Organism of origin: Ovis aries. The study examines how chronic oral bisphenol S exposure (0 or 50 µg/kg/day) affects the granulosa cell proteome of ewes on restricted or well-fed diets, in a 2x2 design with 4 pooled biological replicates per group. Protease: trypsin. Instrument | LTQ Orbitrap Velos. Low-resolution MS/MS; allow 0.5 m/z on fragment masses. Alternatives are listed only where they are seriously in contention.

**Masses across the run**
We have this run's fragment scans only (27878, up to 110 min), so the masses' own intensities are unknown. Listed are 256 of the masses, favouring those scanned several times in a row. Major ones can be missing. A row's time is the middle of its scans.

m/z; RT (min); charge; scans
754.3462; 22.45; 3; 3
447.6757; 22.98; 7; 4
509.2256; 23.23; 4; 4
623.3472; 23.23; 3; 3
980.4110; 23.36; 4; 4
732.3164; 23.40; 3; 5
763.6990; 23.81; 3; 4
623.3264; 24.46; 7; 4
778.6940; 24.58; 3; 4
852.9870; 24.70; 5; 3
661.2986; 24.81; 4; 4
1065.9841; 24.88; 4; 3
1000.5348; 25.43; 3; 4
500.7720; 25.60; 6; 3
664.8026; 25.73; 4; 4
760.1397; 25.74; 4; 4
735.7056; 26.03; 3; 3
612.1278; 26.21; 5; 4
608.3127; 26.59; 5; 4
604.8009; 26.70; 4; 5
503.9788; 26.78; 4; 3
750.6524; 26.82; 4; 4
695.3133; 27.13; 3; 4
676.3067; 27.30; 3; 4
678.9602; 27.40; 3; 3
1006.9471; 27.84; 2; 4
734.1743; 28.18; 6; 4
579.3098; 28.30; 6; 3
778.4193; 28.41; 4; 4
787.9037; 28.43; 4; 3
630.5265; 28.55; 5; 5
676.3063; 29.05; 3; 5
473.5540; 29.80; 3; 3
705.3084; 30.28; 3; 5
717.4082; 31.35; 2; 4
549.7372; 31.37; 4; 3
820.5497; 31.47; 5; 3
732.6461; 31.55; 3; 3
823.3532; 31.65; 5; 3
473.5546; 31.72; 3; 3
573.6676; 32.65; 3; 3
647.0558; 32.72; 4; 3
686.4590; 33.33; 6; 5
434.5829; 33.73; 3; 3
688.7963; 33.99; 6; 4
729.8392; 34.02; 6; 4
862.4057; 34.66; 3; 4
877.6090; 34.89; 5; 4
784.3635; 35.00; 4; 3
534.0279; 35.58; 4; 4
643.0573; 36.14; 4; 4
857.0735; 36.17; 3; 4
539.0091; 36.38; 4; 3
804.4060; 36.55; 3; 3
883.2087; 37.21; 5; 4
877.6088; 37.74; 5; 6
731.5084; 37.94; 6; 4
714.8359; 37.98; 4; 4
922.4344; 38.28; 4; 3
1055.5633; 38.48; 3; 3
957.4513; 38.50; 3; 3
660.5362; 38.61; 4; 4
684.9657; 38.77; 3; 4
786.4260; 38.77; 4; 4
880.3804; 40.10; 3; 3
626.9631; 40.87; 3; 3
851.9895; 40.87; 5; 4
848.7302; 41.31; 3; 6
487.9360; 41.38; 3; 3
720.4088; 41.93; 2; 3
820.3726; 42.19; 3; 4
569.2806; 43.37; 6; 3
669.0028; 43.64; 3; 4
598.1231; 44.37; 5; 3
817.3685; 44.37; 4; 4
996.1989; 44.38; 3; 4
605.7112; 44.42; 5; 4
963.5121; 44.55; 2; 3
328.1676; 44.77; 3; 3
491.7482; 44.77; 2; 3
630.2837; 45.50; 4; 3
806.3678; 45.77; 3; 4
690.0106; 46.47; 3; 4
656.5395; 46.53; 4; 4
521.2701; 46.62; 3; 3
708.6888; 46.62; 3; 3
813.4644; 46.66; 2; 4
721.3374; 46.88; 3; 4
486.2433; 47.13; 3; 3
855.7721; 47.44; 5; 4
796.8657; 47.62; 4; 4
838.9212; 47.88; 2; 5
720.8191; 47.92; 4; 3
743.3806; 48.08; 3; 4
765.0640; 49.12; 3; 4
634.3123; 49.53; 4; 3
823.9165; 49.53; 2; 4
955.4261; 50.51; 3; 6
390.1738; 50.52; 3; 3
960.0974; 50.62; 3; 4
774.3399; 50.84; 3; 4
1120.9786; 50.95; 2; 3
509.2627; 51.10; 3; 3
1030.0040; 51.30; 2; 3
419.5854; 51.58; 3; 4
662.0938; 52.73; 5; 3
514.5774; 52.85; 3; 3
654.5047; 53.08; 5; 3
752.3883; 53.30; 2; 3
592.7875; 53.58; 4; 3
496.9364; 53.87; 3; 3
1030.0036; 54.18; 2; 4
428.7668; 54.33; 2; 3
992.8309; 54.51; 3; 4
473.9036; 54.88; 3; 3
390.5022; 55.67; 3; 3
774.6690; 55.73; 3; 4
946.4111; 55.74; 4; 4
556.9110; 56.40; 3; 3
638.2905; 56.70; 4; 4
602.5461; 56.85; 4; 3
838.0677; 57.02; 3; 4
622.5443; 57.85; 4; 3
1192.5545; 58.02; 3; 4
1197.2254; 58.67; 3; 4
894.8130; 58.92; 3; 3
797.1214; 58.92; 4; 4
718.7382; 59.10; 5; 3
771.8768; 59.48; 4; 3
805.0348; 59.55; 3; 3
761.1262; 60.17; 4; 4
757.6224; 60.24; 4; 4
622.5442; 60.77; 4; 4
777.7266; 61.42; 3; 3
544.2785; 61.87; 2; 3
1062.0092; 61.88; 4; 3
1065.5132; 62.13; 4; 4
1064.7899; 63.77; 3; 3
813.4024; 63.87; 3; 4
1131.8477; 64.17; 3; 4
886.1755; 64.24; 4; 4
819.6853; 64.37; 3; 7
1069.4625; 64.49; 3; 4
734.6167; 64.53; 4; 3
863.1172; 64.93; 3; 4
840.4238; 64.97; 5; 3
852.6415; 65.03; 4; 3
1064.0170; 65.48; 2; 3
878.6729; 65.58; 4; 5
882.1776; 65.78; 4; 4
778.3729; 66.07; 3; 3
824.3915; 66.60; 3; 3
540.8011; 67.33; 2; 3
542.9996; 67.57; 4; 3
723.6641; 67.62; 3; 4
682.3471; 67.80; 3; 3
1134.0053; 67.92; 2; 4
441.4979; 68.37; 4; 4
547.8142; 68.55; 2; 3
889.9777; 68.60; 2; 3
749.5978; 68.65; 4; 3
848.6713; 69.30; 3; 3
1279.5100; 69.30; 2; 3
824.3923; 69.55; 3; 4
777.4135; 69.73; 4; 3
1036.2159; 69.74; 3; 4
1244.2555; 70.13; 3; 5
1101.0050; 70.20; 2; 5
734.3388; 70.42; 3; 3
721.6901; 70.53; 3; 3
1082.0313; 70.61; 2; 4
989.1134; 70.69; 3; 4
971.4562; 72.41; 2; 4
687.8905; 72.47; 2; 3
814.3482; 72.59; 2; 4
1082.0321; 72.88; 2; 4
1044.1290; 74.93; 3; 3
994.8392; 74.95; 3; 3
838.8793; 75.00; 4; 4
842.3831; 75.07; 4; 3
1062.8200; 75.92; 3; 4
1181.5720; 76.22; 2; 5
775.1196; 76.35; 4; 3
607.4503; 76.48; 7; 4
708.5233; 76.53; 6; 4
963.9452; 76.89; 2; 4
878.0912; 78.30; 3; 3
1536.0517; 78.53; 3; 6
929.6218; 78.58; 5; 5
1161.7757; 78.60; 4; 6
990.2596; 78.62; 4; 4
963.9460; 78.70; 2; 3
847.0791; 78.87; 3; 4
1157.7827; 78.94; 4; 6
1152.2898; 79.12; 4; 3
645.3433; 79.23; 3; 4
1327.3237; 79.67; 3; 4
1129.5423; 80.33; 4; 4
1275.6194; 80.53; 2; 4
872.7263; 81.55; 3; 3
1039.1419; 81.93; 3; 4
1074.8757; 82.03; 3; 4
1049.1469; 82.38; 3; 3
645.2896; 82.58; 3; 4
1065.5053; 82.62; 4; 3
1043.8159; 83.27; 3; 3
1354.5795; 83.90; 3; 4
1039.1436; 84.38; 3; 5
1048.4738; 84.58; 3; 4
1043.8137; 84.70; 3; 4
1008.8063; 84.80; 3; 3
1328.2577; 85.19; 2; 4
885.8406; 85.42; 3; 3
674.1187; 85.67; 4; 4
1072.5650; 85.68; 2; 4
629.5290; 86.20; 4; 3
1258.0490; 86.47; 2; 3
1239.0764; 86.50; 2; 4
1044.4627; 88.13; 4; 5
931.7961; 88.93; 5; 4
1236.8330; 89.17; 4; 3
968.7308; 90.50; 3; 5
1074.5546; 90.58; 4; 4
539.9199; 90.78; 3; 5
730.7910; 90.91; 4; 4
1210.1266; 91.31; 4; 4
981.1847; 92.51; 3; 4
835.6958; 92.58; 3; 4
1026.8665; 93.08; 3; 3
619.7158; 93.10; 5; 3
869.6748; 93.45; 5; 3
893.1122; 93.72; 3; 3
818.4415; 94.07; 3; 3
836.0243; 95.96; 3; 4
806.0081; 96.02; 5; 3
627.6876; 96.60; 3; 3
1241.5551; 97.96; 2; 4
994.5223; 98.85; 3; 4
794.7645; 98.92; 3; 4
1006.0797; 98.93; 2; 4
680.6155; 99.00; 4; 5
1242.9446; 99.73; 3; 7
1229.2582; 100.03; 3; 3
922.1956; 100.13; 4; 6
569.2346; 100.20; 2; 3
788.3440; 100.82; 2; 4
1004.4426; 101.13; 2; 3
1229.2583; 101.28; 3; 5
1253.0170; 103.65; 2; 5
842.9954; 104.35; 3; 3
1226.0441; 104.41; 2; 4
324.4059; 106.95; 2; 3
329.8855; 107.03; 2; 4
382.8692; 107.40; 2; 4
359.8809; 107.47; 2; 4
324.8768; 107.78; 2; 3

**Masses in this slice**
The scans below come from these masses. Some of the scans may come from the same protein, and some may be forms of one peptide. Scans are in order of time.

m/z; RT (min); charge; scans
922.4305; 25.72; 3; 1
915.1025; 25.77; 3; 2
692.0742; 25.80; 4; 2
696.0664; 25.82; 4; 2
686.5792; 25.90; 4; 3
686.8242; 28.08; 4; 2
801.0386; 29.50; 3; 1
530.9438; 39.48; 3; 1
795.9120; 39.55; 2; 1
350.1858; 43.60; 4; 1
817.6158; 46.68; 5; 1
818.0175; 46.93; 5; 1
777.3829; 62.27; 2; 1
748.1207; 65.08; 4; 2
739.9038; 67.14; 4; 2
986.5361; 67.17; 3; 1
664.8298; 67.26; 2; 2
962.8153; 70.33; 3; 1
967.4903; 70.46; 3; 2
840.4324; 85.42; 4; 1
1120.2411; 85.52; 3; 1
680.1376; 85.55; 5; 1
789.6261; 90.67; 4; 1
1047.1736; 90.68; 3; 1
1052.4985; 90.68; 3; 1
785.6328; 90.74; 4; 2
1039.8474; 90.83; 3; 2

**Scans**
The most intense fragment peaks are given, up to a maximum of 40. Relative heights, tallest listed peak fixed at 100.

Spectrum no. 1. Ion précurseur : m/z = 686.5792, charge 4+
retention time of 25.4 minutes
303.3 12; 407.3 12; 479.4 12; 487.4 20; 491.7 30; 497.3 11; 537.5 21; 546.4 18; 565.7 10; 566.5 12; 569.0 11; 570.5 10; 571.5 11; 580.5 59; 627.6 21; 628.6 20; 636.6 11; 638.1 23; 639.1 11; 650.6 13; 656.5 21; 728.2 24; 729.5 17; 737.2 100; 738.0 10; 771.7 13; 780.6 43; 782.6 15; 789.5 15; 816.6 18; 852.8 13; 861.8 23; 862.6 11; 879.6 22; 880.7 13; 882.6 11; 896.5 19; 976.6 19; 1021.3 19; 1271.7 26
Proposed sequence: VDKNNEGTYYSPTGSGPPPSGSHVAPK - 90%
Source protein: Ceruloplasmin (CP, Q9XT27)
Fragment matches: y16(3+) 491.7, y11(2+) 537.5, b5 571.5, b11(2+) 636.6, y14(2+) 638.1, y16-H2O(2+) 728.2, a7 729.5, y16(2+) 737.2, y17-H2O(2+) or b23-H2O(3+) 771.7, y17(2+) 780.6, y8 782.6, y9 879.6, y9+i 880.7, y10 976.6, b11 1271.7

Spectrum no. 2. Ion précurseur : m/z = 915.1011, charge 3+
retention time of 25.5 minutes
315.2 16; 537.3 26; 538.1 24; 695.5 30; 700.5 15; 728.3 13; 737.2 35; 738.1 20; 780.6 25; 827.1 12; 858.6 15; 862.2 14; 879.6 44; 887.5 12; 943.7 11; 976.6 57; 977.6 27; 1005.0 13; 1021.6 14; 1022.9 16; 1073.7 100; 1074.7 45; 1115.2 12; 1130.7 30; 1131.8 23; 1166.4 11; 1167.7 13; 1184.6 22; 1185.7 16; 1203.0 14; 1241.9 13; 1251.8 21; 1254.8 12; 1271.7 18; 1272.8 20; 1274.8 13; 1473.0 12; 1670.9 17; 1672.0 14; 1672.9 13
Same neutral mass as scan 1, at another charge and at about the same time. Shared peaks include that scan's b11, y9, y10, y11(2+), y16(2+) and y17(2+).
Proposed sequence: VDKNNEGTYYSPTGSGPPPSGSHVAPK - 90%
Source protein: Ceruloplasmin (CP, Q9XT27)
Fragment matches: y3 315.2, y11(2+) 537.3, y7 695.5, b6 700.5, y16(2+) 737.2, y17(2+) 780.6, b16-H2O(2+) 827.1, b8 858.6, y18(2+) 862.2, y9 879.6, y19(2+) 943.7, y10 976.6, y10+i 977.6, b9 1021.6, y21(2+) 1022.9, y11 1073.7, y11+i 1074.7, y12 1130.7, y12+i 1131.8, b10-NH3 1167.7, b10 1184.6, b10+i 1185.7, b25-H2O(2+) 1241.9, b11 1271.7, y14 1274.8, b16 1670.9, b16+i 1672.0

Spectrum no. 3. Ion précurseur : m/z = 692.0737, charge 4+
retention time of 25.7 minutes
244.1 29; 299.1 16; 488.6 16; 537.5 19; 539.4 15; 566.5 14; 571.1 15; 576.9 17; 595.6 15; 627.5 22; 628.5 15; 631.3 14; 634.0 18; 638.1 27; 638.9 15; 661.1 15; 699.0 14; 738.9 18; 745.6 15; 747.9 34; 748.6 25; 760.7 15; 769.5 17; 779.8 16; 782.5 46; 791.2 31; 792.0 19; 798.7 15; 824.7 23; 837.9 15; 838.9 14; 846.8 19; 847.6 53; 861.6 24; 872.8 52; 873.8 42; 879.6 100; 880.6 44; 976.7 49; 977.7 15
Proposed sequence: none found

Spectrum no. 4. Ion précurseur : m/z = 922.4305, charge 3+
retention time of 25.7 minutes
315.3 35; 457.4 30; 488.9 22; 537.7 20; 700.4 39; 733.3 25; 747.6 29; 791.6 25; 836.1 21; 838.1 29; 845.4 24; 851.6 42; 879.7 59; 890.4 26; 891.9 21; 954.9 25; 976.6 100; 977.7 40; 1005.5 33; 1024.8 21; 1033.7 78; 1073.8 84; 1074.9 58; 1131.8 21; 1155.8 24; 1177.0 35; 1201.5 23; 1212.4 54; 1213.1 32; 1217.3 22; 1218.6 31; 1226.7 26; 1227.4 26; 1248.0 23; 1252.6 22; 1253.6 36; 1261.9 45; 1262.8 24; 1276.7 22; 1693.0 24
Proposed sequence: unassigned

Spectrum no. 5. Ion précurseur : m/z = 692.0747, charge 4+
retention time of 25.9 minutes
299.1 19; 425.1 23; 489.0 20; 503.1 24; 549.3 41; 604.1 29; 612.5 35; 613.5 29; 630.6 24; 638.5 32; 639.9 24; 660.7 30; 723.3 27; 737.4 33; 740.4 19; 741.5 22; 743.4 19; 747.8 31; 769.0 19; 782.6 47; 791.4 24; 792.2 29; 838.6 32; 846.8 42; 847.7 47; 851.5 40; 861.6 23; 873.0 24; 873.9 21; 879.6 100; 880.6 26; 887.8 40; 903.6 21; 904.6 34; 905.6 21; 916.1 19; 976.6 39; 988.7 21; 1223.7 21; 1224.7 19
Proposed sequence: no confident match

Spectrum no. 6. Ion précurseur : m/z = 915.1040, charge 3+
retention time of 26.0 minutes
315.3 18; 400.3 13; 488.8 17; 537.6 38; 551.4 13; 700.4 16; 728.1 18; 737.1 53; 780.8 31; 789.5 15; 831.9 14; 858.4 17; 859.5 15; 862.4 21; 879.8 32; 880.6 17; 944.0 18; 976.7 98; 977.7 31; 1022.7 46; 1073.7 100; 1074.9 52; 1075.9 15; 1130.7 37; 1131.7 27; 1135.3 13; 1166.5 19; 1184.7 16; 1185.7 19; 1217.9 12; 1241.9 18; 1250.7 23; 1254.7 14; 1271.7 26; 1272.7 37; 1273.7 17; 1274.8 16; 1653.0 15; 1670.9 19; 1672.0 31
Same neutral mass as scan 1, at another charge. Recurring here: that scan's b11, y9, y10, y11(2+), y16(2+) and y17(2+).
Proposed sequence: VDKNNEGTYYSPTGSGPPPSGSHVAPK - 99%
Source protein: Ceruloplasmin (CP, Q9XT27)
Fragment matches: y3 315.3, y11(2+) 537.6, y5 551.4, b6 700.4, y16-H2O(2+) 728.1, y16(2+) 737.1, y17(2+) 780.8, y18(2+) 862.4, y9 879.8, y9+i 880.6, y10 976.7, y10+i 977.7, y21(2+) 1022.7, y11 1073.7, y11+i 1074.9, y12 1130.7, y12+i 1131.7, y23-H2O(2+) 1135.3, b10 1184.7, b25-H2O(2+) 1241.9, b25(2+) 1250.7, b11-NH3 1254.7, b11 1271.7, b16-H2O 1653.0, b16 1670.9

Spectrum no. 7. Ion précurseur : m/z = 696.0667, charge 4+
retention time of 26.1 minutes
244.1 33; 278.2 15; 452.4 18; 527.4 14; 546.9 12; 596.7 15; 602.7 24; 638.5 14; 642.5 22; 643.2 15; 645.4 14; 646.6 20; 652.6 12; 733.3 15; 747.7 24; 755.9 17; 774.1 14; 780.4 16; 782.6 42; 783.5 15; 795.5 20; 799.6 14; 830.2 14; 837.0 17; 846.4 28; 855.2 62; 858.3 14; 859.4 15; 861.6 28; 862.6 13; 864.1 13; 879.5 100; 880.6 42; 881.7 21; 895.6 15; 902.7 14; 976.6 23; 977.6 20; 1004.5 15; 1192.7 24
Proposed sequence: unknown

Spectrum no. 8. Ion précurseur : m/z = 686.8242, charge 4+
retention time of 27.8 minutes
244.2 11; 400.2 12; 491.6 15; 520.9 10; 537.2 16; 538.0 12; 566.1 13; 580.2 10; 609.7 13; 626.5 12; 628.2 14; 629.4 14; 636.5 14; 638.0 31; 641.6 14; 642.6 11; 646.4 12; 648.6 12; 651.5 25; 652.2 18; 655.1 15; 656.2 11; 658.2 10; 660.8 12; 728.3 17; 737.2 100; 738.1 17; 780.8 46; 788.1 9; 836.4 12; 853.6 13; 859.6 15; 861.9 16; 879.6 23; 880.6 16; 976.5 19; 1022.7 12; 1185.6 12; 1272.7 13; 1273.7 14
Proposed sequence: VDKN[Deamidated]NEGTYYSPTGSGPPPSGSHVAPK - 45%; VDKNN[Deamidated]EGTYYSPTGSGPPPSGSHVAPK - 40%
These differ only in where the modification sits.
Source protein: Ceruloplasmin (CP, Q9XT27)
Fragment matches (first sequence): y2 244.2, y17(3+) 520.9, y12(2+) 566.1, y13(2+) 609.7, y14(2+) 638.0, y16(2+) 737.2, y17(2+) 780.8, b16(2+) 836.4, b8 859.6, y18(2+) 861.9, y9 879.6, y9+i 880.6, y10 976.5, y21(2+) or b9 1022.7, b10 1185.6, b11 1272.7

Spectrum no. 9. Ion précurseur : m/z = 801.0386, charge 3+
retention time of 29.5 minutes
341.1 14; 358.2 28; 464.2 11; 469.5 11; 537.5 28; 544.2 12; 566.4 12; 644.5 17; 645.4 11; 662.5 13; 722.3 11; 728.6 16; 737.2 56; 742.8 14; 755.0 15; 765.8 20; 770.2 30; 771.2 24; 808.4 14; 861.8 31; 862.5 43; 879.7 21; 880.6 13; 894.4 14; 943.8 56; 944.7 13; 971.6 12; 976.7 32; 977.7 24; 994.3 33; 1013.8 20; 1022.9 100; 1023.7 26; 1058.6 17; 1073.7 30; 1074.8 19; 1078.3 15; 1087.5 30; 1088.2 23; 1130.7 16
Compared with scan 2, the neutral mass is about 342.19 Da lighter. Shared peaks include scan 2's y10, y11, y11(2+), y12, y16(2+), y18(2+), y19(2+) and y21(2+). Moved by the same mass: scan 2's b6 to 358.2 (b3 here).
Proposed sequence: NNEGTYYSPTGSGPPPSGSHVAPK - 90%
Source protein: Ceruloplasmin (CP, Q9XT27)
Fragment matches: b3 358.2, y11(2+) 537.5, y16(2+) 737.2, y18(2+) 861.8, y9 879.7, y9+i 880.6, y19(2+) 943.8, y10 976.7, y10+i 977.7, y20(2+) 994.3, y21-H2O(2+) 1013.8, y21(2+) 1022.9, y11 1073.7, y11+i 1074.8, y22-H2O(2+) 1078.3, y22(2+) 1087.5, y12 1130.7

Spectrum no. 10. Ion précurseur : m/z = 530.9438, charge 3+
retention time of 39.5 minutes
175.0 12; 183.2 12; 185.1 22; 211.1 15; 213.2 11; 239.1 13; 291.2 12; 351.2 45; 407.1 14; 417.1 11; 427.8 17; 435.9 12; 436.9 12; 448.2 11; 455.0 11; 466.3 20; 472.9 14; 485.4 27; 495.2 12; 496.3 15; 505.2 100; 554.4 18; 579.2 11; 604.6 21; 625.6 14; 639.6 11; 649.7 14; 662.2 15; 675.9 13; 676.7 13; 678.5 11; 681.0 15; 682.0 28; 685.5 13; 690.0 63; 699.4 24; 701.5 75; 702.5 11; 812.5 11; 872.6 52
Proposed sequence: EVGPTYKDPVC[Propionamide]LAK - 40%
Source protein: Ceruloplasmin (CP, Q9XT27), if the peptide is right
Fragment matches: b2-H2O 211.1, y6(2+) 351.2, b5-H2O 466.3, y8(2+) 472.9, b9-H2O(2+) 485.4, y4 505.2, y9(2+) 554.4, y5 604.6, b12-H2O(2+) 678.5, y12(2+) 682.0, y6 701.5, y6+i 702.5, b8-H2O 872.6

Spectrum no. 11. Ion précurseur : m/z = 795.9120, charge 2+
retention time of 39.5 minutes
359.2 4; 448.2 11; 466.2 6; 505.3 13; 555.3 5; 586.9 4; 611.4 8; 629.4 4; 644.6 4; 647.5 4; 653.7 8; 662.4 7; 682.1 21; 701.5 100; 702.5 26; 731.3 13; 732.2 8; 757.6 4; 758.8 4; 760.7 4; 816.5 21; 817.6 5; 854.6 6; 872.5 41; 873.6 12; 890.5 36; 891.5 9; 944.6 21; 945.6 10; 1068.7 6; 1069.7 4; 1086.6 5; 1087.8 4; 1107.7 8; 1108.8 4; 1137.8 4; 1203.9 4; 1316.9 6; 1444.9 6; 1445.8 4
Proposed sequence: EVGPTYKDPVC[Propionamide]LAK - 70%
Source protein: Ceruloplasmin (CP, Q9XT27), if the peptide is right
Fragment matches: b5-H2O 466.2, y4 505.3, b6-H2O 629.4, y11-H2O(2+) 644.6, b6 647.5, y11(2+) 653.7, y12(2+) 682.1, y6 701.5, y6+i 702.5, y13(2+) 731.3, b7-H2O 757.6, y7 816.5, y7+i 817.6, b8-H2O 872.5, b8-H2O+i 873.6, b8 890.5, b8+i 891.5, y8 944.6, y8+i 945.6, b10-H2O 1068.7, b10 1086.6, b10+i 1087.8, y9 1107.7, y9+i 1108.8

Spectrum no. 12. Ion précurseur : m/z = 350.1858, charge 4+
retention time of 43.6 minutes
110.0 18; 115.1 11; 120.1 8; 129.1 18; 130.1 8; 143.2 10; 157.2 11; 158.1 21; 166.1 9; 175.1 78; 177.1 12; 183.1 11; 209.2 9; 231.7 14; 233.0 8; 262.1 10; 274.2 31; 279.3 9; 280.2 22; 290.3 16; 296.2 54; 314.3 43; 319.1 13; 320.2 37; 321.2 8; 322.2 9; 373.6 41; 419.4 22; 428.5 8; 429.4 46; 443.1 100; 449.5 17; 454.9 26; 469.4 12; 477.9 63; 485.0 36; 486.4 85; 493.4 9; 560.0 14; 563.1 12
Proposed sequence: AAHPLSIEPIGVR plus a calcium ion in place of two protons (+37.947 Da), site not determined - 90%
Source protein: Ceruloplasmin (CP, Q9XT27)
Fragment matches: immonium H 110.0, a2 115.1, b2 143.2, y1-NH3 158.1, y1 175.1, b3-H2O 262.1, y2 274.2, b3 280.2, y11(3+) 419.4, b8(2+) 429.4, y12(3+) 443.1, y8(2+) 454.9, b9(2+) 477.9, y10(2+) 560.0, b11(2+) 563.1

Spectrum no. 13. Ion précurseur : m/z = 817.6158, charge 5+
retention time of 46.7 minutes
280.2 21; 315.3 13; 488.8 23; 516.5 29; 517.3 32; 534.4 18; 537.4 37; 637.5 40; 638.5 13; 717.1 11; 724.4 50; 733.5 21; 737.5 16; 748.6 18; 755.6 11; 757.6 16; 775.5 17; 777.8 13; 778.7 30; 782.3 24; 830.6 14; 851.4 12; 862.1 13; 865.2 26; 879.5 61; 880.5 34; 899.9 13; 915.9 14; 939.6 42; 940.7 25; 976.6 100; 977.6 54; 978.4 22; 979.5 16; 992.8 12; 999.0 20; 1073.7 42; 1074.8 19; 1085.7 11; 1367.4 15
Against scan 6, the neutral mass is about 1340.75 Da heavier. Recurring here: scan 6's y3, y9, y10, y11, y11(2+) and y18(2+).
Proposed sequence: AAHPLSIEPIGVRVDKNNEGTYYSPTGSGPPPSGSHVAPK - 90%
Source protein: Ceruloplasmin (CP, Q9XT27)
Fragment matches: b3 280.2, y3 315.3, y10(2+) 488.8, y5-NH3 534.4, y11(2+) 537.4, b15(2+) 778.7, y18(2+) 862.1, y9 879.5, y9+i 880.5, y10 976.6, y10+i 977.6, y11 1073.7, y11+i 1074.8

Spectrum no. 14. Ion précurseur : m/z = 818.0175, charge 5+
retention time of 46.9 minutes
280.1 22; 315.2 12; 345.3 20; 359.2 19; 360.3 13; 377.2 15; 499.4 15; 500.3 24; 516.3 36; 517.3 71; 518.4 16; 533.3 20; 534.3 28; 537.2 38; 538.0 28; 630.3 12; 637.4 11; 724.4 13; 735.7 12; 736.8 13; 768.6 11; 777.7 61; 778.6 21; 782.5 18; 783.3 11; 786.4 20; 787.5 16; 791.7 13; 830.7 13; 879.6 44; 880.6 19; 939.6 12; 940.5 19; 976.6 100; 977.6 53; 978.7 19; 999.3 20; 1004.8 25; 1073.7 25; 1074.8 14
Proposed sequence: AAHPLSIEPIGVRVDKNNEGTYYSPTGSGPPPSGSHVAPK isolated at M+2 - 85%
Source protein: Ceruloplasmin (CP, Q9XT27)
Fragment matches: y3 315.2, b4-H2O 359.2, b4 377.2, y8 782.5, y8+i 783.3, y9 879.6, y9+i 880.6, y10 976.6, y10+i 977.6, b29(3+) 1004.8, y11 1073.7, y11+i 1074.8

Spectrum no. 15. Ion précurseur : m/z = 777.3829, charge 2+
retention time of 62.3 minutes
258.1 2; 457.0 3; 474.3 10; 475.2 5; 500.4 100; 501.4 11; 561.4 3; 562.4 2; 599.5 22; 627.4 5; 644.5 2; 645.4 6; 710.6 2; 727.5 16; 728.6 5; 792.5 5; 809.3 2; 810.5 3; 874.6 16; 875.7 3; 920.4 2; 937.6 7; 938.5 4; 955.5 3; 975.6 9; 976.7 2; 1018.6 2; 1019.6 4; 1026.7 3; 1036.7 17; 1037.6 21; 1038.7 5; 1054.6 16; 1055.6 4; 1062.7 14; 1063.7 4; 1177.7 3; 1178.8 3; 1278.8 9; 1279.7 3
Proposed sequence: QFTDSTFQVPVER - 99%
Source protein: Ceruloplasmin (CP, Q9XT27)
Fragment matches: b2-H2O 258.1, b4-H2O 474.3, y4 500.4, y4+i 501.4, b5-H2O 561.4, y5 599.5, y6-NH3 710.6, y6 727.5, y6+i 728.6, b7-NH3 810.5, y7 874.6, y7+i 875.7, b8-H2O 937.6, b8 955.5, y8 975.6, y8+i 976.7, a9 1026.7, b9-H2O 1036.7, b9-NH3 1037.6, b9-NH3+i 1038.7, b9 1054.6, b9+i 1055.6, y9 1062.7, y9+i 1063.7, y10 1177.7, y10+i 1178.8, y11 1278.8, y11+i 1279.7

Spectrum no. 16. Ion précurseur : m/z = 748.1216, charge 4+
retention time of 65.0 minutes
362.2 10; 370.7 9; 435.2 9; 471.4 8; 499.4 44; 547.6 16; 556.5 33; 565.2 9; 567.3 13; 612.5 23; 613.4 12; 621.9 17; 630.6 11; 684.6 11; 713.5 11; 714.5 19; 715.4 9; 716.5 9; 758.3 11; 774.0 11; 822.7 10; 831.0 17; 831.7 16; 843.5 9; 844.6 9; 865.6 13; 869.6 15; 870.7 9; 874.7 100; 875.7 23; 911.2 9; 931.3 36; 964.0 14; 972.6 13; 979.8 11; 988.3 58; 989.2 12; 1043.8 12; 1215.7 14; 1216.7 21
Proposed sequence: ELHHLQEQNLSNAFLDKEEFYIGSK - 99%
Source protein: Ceruloplasmin (CP, Q9XT27)
Fragment matches: b3-H2O 362.2, b4-H2O 499.4, y5 567.3, b5-H2O 612.5, b5-H2O+i 613.4, b10(2+) 621.9, b5 630.6, b12-H2O(2+) 713.5, y6 714.5, y6+i 715.4, b13(2+) or b6 758.3, y13(2+) 774.0, y14(2+) 831.0, y7 843.5, b7-H2O 869.6, b7-H2O+i 870.7, y15(2+) 874.7, y16(2+) 931.3, y8 972.6, y17(2+) 988.3, y10 1215.7

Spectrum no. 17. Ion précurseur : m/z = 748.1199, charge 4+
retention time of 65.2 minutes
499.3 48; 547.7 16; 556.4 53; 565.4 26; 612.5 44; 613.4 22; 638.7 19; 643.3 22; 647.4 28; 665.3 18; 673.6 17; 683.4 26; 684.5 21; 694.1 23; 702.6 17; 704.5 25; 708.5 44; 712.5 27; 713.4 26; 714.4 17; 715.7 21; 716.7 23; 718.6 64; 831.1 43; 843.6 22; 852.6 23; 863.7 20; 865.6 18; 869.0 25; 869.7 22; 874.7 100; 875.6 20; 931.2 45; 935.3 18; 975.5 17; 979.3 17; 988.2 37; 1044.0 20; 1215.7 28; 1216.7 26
The same precursor as scan 16 and at about the same time. Shared peaks include that scan's y7, y10, y14(2+), y15(2+), y16(2+) and y17(2+).
Proposed sequence: ELHHLQEQNLSNAFLDKEEFYIGSK - 90%
Source protein: Ceruloplasmin (CP, Q9XT27)
Fragment matches: b4-H2O or b8-H2O(2+) 499.3, b9(2+) 565.4, b17(3+) 673.6, y14(2+) 831.1, y7 843.6, y15(2+) 874.7, y16(2+) 931.2, y17(2+) 988.2, y10 1215.7, y10+i 1216.7

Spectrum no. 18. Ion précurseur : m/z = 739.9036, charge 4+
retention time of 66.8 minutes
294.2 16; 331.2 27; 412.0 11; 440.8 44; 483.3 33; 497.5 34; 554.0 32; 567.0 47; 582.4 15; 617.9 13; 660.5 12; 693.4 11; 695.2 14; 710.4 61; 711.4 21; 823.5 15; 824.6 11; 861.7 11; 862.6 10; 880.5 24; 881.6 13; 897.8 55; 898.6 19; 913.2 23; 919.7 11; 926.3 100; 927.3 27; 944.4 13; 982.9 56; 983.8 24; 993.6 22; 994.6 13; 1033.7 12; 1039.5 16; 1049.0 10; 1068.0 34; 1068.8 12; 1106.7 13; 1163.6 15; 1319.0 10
Proposed sequence: KGEEEHLGILGPQLHADVGDKVNIIFK - 99%
Source protein: Ceruloplasmin (CP, Q9XT27)
Fragment matches: y2 294.2, b8(2+) 440.8, b9(2+) 497.5, b10(2+) 554.0, b11(2+) 582.4, y17(3+) 617.9, b6-NH3 or y19(3+) 693.4, b13(2+) 695.2, b6 710.4, b6+i 711.4, b7 823.5, y7 861.7, b8 880.5, b8+i 881.6, y16(2+) 897.8, b17(2+) 913.2, y17(2+) 926.3, y18(2+) 982.9, b9 993.6, b9+i 994.6, y9 1033.7, y19(2+) or b20-H2O(2+) 1039.5, b20(2+) 1049.0, y20(2+) 1068.0, b10 1106.7, b11 1163.6

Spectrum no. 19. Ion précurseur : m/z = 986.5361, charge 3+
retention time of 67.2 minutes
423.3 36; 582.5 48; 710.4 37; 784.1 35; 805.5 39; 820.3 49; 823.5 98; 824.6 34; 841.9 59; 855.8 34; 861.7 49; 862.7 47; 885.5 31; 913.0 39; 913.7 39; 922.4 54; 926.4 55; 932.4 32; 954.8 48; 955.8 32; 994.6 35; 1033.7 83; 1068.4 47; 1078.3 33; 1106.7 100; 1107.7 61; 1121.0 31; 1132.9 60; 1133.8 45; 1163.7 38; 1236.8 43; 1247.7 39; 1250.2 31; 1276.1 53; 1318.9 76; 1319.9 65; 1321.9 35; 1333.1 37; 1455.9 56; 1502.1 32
Proposed sequence: KGEEEHLGILGPQLHADVGDKVNIIFK isolated at M+1 - 85%
Source protein: Ceruloplasmin (CP, Q9XT27)
Fragment matches: b11(2+) 582.5, b6 710.4, b7-H2O 805.5, b15(2+) 820.3, b7 823.5, b7+i 824.6, b16(2+) 855.8, y7 861.7, b17(2+) 913.0, y17(2+) 926.4, y9 1033.7, b10 1106.7, b10+i 1107.7, y10 1132.9, y10+i 1133.8, b11 1163.7, y11 1247.7, b24(2+) 1276.1, y12 1318.9, y12+i 1319.9, y24(2+) 1321.9, y13 1455.9

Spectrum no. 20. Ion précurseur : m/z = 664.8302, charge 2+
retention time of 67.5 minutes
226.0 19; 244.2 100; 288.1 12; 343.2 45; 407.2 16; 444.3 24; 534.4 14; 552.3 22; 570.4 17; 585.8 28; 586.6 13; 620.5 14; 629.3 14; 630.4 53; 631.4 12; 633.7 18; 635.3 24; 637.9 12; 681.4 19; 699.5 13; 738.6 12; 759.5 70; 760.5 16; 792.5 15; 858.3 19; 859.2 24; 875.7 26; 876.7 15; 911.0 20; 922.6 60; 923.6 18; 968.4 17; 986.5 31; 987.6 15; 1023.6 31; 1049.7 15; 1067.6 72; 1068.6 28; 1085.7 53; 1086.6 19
Proposed sequence: GTFTYEWTVPK - 99%
Source protein: Ceruloplasmin (CP, Q9XT27)
Fragment matches: y2 244.2, b3-H2O 288.1, y3 343.2, b4 407.2, y4 444.3, b5-H2O 552.3, b5 570.4, y9(2+) 585.8, y5 630.4, y5+i 631.4, b6-H2O 681.4, b6 699.5, y6 759.5, y6+i 760.5, y7 922.6, y7+i 923.6, b8-H2O 968.4, b8 986.5, b8+i 987.6, y8 1023.6, b9-H2O 1067.6, b9-H2O+i 1068.6, b9 1085.7, b9+i 1086.6

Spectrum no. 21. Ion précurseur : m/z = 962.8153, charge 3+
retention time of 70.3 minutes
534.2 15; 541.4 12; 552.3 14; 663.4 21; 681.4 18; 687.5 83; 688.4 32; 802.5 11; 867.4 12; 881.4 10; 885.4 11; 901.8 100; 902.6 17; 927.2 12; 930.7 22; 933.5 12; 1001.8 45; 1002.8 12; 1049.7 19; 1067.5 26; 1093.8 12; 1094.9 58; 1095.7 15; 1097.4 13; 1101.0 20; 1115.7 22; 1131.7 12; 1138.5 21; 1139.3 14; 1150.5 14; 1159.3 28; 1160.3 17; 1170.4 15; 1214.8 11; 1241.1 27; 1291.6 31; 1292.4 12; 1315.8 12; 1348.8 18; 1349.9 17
Proposed sequence: GTFTYEWTVPKEVGPTYKDPVC[Carbamidomethyl]LAK - 90%
Source protein: Ceruloplasmin (CP, Q9XT27)
Fragment matches: b5-H2O 552.3, b6-H2O 681.4, y6 687.5, y6+i 688.4, y7 802.5, b7-H2O 867.4, b7 885.4, y16(2+) 901.8, y8 930.7, y18(2+) 1001.8, b9-H2O 1067.5, y9 1093.8, y19(2+) 1094.9, b19(2+) 1101.0, y20(2+) 1159.3, y21(2+) 1241.1, y11 or y22(2+) 1291.6, y12 1348.8, y12+i 1349.9

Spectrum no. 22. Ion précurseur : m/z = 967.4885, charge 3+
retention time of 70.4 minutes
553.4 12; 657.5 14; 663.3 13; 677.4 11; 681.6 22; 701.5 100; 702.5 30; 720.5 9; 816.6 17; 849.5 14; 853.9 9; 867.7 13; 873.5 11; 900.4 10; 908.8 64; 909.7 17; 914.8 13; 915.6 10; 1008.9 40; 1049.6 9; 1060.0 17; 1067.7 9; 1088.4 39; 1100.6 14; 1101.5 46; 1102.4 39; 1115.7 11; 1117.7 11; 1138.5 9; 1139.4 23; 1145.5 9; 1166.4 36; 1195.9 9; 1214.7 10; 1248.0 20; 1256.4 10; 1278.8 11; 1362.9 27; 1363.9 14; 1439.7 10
Proposed sequence: GTFTYEWTVPKEVGPTYKDPVC[Propionamide]LAK - 35%
Source protein: Ceruloplasmin (CP, Q9XT27), if the peptide is right
Fragment matches: y6 701.5, y6+i 702.5, b12(2+) 720.5, y7 816.6, y16(2+) 908.8, y18(2+) 1008.9, b9-H2O 1067.7, b19(2+) 1100.6, y19(2+) 1101.5, y20(2+) 1166.4, y21(2+) 1248.0, y12 or y23-H2O(2+) 1362.9, b12 1439.7

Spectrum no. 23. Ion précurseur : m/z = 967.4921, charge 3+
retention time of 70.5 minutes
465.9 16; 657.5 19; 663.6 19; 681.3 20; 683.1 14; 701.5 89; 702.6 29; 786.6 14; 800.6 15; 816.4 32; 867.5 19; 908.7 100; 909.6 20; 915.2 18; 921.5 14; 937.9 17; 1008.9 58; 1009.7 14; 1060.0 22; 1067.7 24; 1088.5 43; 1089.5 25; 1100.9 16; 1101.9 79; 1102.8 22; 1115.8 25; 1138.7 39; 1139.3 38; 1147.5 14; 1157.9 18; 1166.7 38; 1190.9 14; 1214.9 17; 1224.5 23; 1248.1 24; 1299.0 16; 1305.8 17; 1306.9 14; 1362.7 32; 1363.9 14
Proposed sequence: GTFTYEWTVPKEVGPTYKDPVC[Propionamide]LAK - 35%
Source protein: Ceruloplasmin (CP, Q9XT27), if the peptide is right
Fragment matches: b6-H2O 681.3, y6 701.5, y6+i 702.6, y7 816.4, b7-H2O 867.5, y16(2+) 908.7, y23(3+) 915.2, y18(2+) 1008.9, b19(2+) 1100.9, y19(2+) 1101.9, y21(2+) 1248.1, y11 1305.8, y11+i 1306.9, y12 1362.7, y12+i 1363.9

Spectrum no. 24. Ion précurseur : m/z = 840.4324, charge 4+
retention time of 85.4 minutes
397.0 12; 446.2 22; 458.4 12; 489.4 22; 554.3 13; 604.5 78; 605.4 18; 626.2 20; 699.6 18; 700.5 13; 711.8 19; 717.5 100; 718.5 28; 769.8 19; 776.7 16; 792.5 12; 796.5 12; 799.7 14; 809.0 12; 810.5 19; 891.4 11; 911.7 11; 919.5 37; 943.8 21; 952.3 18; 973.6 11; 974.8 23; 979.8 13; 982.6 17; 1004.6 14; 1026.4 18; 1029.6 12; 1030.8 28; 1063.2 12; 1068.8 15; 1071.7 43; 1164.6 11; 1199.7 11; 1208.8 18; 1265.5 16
Proposed sequence: LKNVDKEFYLFPTVFDENESLLLDDNIK - 90%
Source protein: Ceruloplasmin (CP, Q9XT27)
Fragment matches: y4 489.4, y5 604.5, y5+i 605.4, b10(2+) 626.2, b11(2+) or y6-H2O 699.6, y6 717.5, y6+i 718.5, a7 799.7, b23(3+) 919.5, y8 943.8, b8 974.8, y9 1030.8, b27(3+) 1071.7, b20-H2O(2+) 1199.7, b20(2+) 1208.8, b21(2+) 1265.5

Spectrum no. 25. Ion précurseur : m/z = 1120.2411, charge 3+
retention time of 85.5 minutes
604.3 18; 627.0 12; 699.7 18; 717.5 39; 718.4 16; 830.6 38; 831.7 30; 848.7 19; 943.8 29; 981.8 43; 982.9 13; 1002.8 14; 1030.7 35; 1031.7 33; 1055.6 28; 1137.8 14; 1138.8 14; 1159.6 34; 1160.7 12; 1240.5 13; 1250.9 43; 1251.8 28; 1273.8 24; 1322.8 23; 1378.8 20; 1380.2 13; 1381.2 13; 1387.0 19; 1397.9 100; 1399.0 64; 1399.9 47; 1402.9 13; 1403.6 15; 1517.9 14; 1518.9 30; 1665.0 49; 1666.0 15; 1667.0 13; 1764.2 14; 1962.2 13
Same neutral mass as scan 24, at another charge and at about the same time. Recurring here: scan 24's y5, y6, y8 and y9.
Proposed sequence: LKNVDKEFYLFPTVFDENESLLLDDNIK - 99%
Source protein: Ceruloplasmin (CP, Q9XT27)
Fragment matches: y5 604.3, b11(2+) 699.7, y6 717.5, y6+i 718.4, y7 830.6, y8 943.8, y17(2+) 981.8, y9 1030.7, b9 1137.8, y10 1159.6, y10+i 1160.7, b10 1250.9, b10+i 1251.8, y11 1273.8, b11 1397.9, b11+i 1399.0, y12 1402.9, y13 1517.9, y14 1665.0, y14+i 1666.0, y15 1764.2, y17 1962.2

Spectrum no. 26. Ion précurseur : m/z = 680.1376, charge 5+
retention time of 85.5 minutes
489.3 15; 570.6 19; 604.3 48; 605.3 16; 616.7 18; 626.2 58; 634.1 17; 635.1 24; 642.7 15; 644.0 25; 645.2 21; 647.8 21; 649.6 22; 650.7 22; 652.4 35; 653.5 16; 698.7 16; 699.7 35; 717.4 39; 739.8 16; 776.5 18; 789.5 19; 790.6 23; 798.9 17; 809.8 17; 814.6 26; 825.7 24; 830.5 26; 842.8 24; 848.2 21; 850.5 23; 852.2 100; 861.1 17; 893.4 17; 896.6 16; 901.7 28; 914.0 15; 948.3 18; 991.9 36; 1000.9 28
Proposed sequence: LKNVDKEFYLFPTVFDENESLLLDDNIK + a calcium ion in place of two protons (+37.947 Da) (site open) - 40%
Source protein: Ceruloplasmin (CP, Q9XT27), if the peptide is right
Fragment matches: y4 489.3, y5 604.3, y5+i 605.3, b10(2+) 626.2, b11(2+) 699.7, y6 717.4, y7 830.5, b14(2+) 848.2, y14(2+) 852.2, y15(2+) 901.7, y17(2+) 1000.9

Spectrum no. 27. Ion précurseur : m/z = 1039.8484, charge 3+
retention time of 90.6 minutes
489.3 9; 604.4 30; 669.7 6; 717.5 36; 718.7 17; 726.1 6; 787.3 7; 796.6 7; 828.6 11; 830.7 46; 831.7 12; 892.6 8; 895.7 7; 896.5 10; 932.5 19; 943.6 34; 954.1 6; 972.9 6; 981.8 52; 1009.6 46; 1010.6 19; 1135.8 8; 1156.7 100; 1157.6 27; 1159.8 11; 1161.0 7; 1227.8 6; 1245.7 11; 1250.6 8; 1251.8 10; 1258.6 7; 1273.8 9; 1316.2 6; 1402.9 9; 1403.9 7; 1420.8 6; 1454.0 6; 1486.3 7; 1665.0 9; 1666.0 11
Relative to scan 24, this peptide measures about 241.18 Da lighter. Shared peaks include that scan's y4, y5, y6 and y8.
Proposed sequence: NVDKEFYLFPTVFDENESLLLDDNIK - 99%
Source protein: Ceruloplasmin (CP, Q9XT27)
Fragment matches: y4 489.3, y5 604.4, y6 717.5, y6+i 718.7, y7 830.7, y7+i 831.7, b7 896.5, y8 943.6, y17(2+) 981.8, b8 1009.6, b8+i 1010.6, b19-H2O(2+) 1135.8, b9 1156.7, b9+i 1157.6, y10 1159.8, y10+i 1161.0, y11 1273.8, y12 1402.9, y12+i 1403.9, b24-H2O(2+) 1420.8, b12 1454.0, b25(2+) 1486.3, y14 1665.0, y14+i 1666.0

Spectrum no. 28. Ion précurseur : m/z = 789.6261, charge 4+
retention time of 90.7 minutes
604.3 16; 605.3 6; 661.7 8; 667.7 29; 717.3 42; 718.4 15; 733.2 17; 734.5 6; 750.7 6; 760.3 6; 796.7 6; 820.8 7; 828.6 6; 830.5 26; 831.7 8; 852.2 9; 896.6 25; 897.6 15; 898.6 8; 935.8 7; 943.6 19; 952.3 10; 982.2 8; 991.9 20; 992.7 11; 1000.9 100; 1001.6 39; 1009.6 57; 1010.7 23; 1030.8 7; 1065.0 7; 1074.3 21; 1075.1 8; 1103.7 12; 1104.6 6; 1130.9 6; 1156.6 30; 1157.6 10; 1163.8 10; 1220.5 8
Proposed sequence: NVDKEFYLFPTVFDENESLLLDDNIK with a potassium ion in place of a proton (+37.956 Da) (unlocalised) - 40%
Source protein: Ceruloplasmin (CP, Q9XT27), if the peptide is right
Fragment matches: y5 604.3, y5+i 605.3, y6 717.3, y6+i 718.4, y7 830.5, y7+i 831.7, y14(2+) 852.2, b7 896.6, b7+i 897.6, y8 943.6, y16(2+) 952.3, y17(2+) 1000.9, b8 1009.6, b8+i 1010.7, y9 1030.8, y18-H2O(2+) 1065.0, y18(2+) 1074.3, y19(2+) 1130.9, b9 1156.6, b9+i 1157.6, b19(2+) 1163.8, b20(2+) 1220.5

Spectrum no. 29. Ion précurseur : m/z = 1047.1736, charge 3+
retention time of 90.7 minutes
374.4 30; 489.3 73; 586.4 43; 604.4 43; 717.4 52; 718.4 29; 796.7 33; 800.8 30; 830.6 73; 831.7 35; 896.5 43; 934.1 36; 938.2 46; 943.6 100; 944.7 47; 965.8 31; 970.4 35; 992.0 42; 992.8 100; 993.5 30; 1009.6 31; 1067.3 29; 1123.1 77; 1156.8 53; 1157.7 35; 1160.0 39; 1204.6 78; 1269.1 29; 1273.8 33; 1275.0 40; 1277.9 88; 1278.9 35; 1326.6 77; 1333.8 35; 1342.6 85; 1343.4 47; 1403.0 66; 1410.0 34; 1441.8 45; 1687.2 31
Compared with scan 27, the neutral mass is about 21.98 Da heavier. Shared peaks include scan 27's y4, y5, y6, y7, y8, y10, y11 and y12. Moved by the same mass, divided by the ion's charge: that scan's y17(2+) to 992.8.
Proposed sequence: NVDKEFYLFPTVFDENESLLLDDNIK with a sodium ion in place of a proton (+21.982 Da) (unlocalised) - 90%
Source protein: Ceruloplasmin (CP, Q9XT27)
Fragment matches: y3 374.4, y4 489.3, b5 586.4, y5 604.4, y6 717.4, y6+i 718.4, b13(2+) 800.8, y7 830.6, y7+i 831.7, b7 896.5, b15(2+) 934.1, y23(3+) 938.2, y8 943.6, y8+i 944.7, y17(2+) 992.8, b8 1009.6, b9 1156.8, b9+i 1157.7, y10 1160.0, y20(2+) 1204.6, y11 1273.8, y21(2+) 1277.9, b22(2+) 1326.6, y22(2+) 1342.6, y12 1403.0

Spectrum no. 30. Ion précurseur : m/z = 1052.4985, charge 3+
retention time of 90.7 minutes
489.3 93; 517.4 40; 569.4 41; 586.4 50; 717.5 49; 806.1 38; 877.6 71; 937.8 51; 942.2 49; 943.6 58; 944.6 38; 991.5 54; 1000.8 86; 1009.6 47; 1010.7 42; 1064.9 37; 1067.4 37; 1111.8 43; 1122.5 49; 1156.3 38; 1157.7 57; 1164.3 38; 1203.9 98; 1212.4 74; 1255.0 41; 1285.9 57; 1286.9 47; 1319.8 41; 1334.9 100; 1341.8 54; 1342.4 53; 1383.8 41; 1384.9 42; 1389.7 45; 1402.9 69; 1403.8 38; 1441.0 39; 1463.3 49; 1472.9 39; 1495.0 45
Proposed sequence: NVDKEFYLFPTVFDENESLLLDDNIK, carrying a calcium ion in place of two protons (+37.947 Da) at an undetermined site - 40%
Source protein: Ceruloplasmin (CP, Q9XT27), if the peptide is right
Fragment matches: y4 489.3, b5 586.4, y6 717.5, b14(2+) 877.6, b15(2+) 942.2, y8 943.6, y8+i 944.6, y17(2+) 1000.8, b8 1009.6, y20(2+) 1212.4, y21(2+) 1285.9, y12 1402.9, y12+i 1403.8

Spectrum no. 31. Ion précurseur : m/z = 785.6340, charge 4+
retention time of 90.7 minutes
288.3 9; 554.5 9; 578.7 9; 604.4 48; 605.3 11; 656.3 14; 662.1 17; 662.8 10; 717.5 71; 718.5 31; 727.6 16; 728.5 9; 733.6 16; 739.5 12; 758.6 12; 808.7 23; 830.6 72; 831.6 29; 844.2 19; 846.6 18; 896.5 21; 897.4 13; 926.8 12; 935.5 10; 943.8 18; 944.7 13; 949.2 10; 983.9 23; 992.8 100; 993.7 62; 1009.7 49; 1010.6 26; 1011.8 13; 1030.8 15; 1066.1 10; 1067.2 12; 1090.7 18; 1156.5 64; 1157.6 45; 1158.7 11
Proposed sequence: NVDKEFYLFPTVFDENESLLLDDNIK, carrying a sodium ion in place of a proton (+21.982 Da) at an undetermined site - 40%
Source protein: Ceruloplasmin (CP, Q9XT27), if the peptide is right
Fragment matches: y5 604.4, y5+i 605.3, y6 717.5, y6+i 718.5, b12(2+) 727.6, b6 733.6, y7 830.6, y7+i 831.6, y14(2+) 844.2, b7 896.5, b7+i 897.4, y8 943.8, y8+i 944.7, y17(2+) 992.8, b8 1009.7, b8+i 1010.6, y9 1030.8, y18(2+) 1066.1

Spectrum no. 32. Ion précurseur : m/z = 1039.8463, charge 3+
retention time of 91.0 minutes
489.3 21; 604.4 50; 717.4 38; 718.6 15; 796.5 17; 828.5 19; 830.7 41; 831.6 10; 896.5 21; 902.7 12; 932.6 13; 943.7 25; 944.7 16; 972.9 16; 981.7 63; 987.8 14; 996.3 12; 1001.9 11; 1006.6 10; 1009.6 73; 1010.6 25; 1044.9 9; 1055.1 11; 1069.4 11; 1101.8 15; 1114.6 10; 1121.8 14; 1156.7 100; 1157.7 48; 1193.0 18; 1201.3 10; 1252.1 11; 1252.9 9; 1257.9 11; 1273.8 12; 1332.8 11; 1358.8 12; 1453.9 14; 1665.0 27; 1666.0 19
The same precursor as scan 27 and at about the same time. Shared peaks include scan 27's y4, y5, y6, y7, y8, y11, y14 and y17(2+).
Proposed sequence: NVDKEFYLFPTVFDENESLLLDDNIK - 99%
Source protein: Ceruloplasmin (CP, Q9XT27)
Fragment matches: y4 489.3, y5 604.4, y6 717.4, y6+i 718.6, y7 830.7, y7+i 831.6, b7 896.5, y8 943.7, y8+i 944.7, y17(2+) 981.7, y25(3+) 1001.9, b8 1009.6, b8+i 1010.6, b17(2+) 1044.9, y18(2+) 1055.1, b9 1156.7, b9+i 1157.7, b20(2+) 1201.3, b21(2+) or y21-H2O(2+) 1257.9, y11 1273.8, b12 1453.9, y14 1665.0, y14+i 1666.0

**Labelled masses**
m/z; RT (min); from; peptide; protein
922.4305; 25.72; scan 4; unassigned; -
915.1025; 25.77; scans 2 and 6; VDKNNEGTYYSPTGSGPPPSGSHVAPK; CP
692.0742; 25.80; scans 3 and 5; unassigned; -
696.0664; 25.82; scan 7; unassigned; -
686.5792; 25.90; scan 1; VDKNNEGTYYSPTGSGPPPSGSHVAPK; CP
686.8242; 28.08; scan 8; VDKN[Deamidated]NEGTYYSPTGSGPPPSGSHVAPK (site uncertain); CP
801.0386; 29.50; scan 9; NNEGTYYSPTGSGPPPSGSHVAPK; CP
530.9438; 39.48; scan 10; EVGPTYKDPVC[Propionamide]LAK (only a guess); CP, if the peptide is right
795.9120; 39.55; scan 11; EVGPTYKDPVC[Propionamide]LAK (uncertain); CP, if the peptide is right
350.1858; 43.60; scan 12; AAHPLSIEPIGVR + a calcium ion in place of two protons (+37.947 Da) (site open); CP
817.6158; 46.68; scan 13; AAHPLSIEPIGVRVDKNNEGTYYSPTGSGPPPSGSHVAPK; CP
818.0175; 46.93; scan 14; AAHPLSIEPIGVRVDKNNEGTYYSPTGSGPPPSGSHVAPK isolated at M+2; CP
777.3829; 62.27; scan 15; QFTDSTFQVPVER; CP
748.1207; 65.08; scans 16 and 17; ELHHLQEQNLSNAFLDKEEFYIGSK; CP
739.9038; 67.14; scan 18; KGEEEHLGILGPQLHADVGDKVNIIFK; CP
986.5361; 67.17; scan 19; KGEEEHLGILGPQLHADVGDKVNIIFK isolated at M+1; CP
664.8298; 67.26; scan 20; GTFTYEWTVPK; CP
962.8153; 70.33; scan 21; GTFTYEWTVPKEVGPTYKDPVC[Carbamidomethyl]LAK; CP
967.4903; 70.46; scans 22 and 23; GTFTYEWTVPKEVGPTYKDPVC[Propionamide]LAK (only a guess); CP, if the peptide is right
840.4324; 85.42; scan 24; LKNVDKEFYLFPTVFDENESLLLDDNIK; CP
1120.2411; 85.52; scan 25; LKNVDKEFYLFPTVFDENESLLLDDNIK; CP
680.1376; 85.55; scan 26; LKNVDKEFYLFPTVFDENESLLLDDNIK + a calcium ion in place of two protons (+37.947 Da) (site open) (only a guess); CP, if the peptide is right
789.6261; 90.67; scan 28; NVDKEFYLFPTVFDENESLLLDDNIK, carrying a potassium ion in place of a proton (+37.956 Da) at an undetermined site (only a guess); CP, if the peptide is right
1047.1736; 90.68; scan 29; NVDKEFYLFPTVFDENESLLLDDNIK, carrying a sodium ion in place of a proton (+21.982 Da) at an undetermined site; CP
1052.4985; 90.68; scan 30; NVDKEFYLFPTVFDENESLLLDDNIK + a calcium ion in place of two protons (+37.947 Da) (site open) (only a guess); CP, if the peptide is right
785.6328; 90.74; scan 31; NVDKEFYLFPTVFDENESLLLDDNIK with a sodium ion in place of a proton (+21.982 Da) (unlocalised) (only a guess); CP, if the peptide is right
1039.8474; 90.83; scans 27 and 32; NVDKEFYLFPTVFDENESLLLDDNIK; CP

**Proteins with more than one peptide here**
- Scans 1, 2, 6, 8, 9, 12, 13, 14, 15, 16, 17, 18, 19, 20, 21, 24, 25, 27, 29 and 32: 11 peptides of Ceruloplasmin (CP, Q9XT27). These scans cover residues 469-533, 565-592, 748-772 and 780-819 of its 1048 residues. Scans 10, 11, 22, 23, 26, 28, 30 and 31 may belong here too.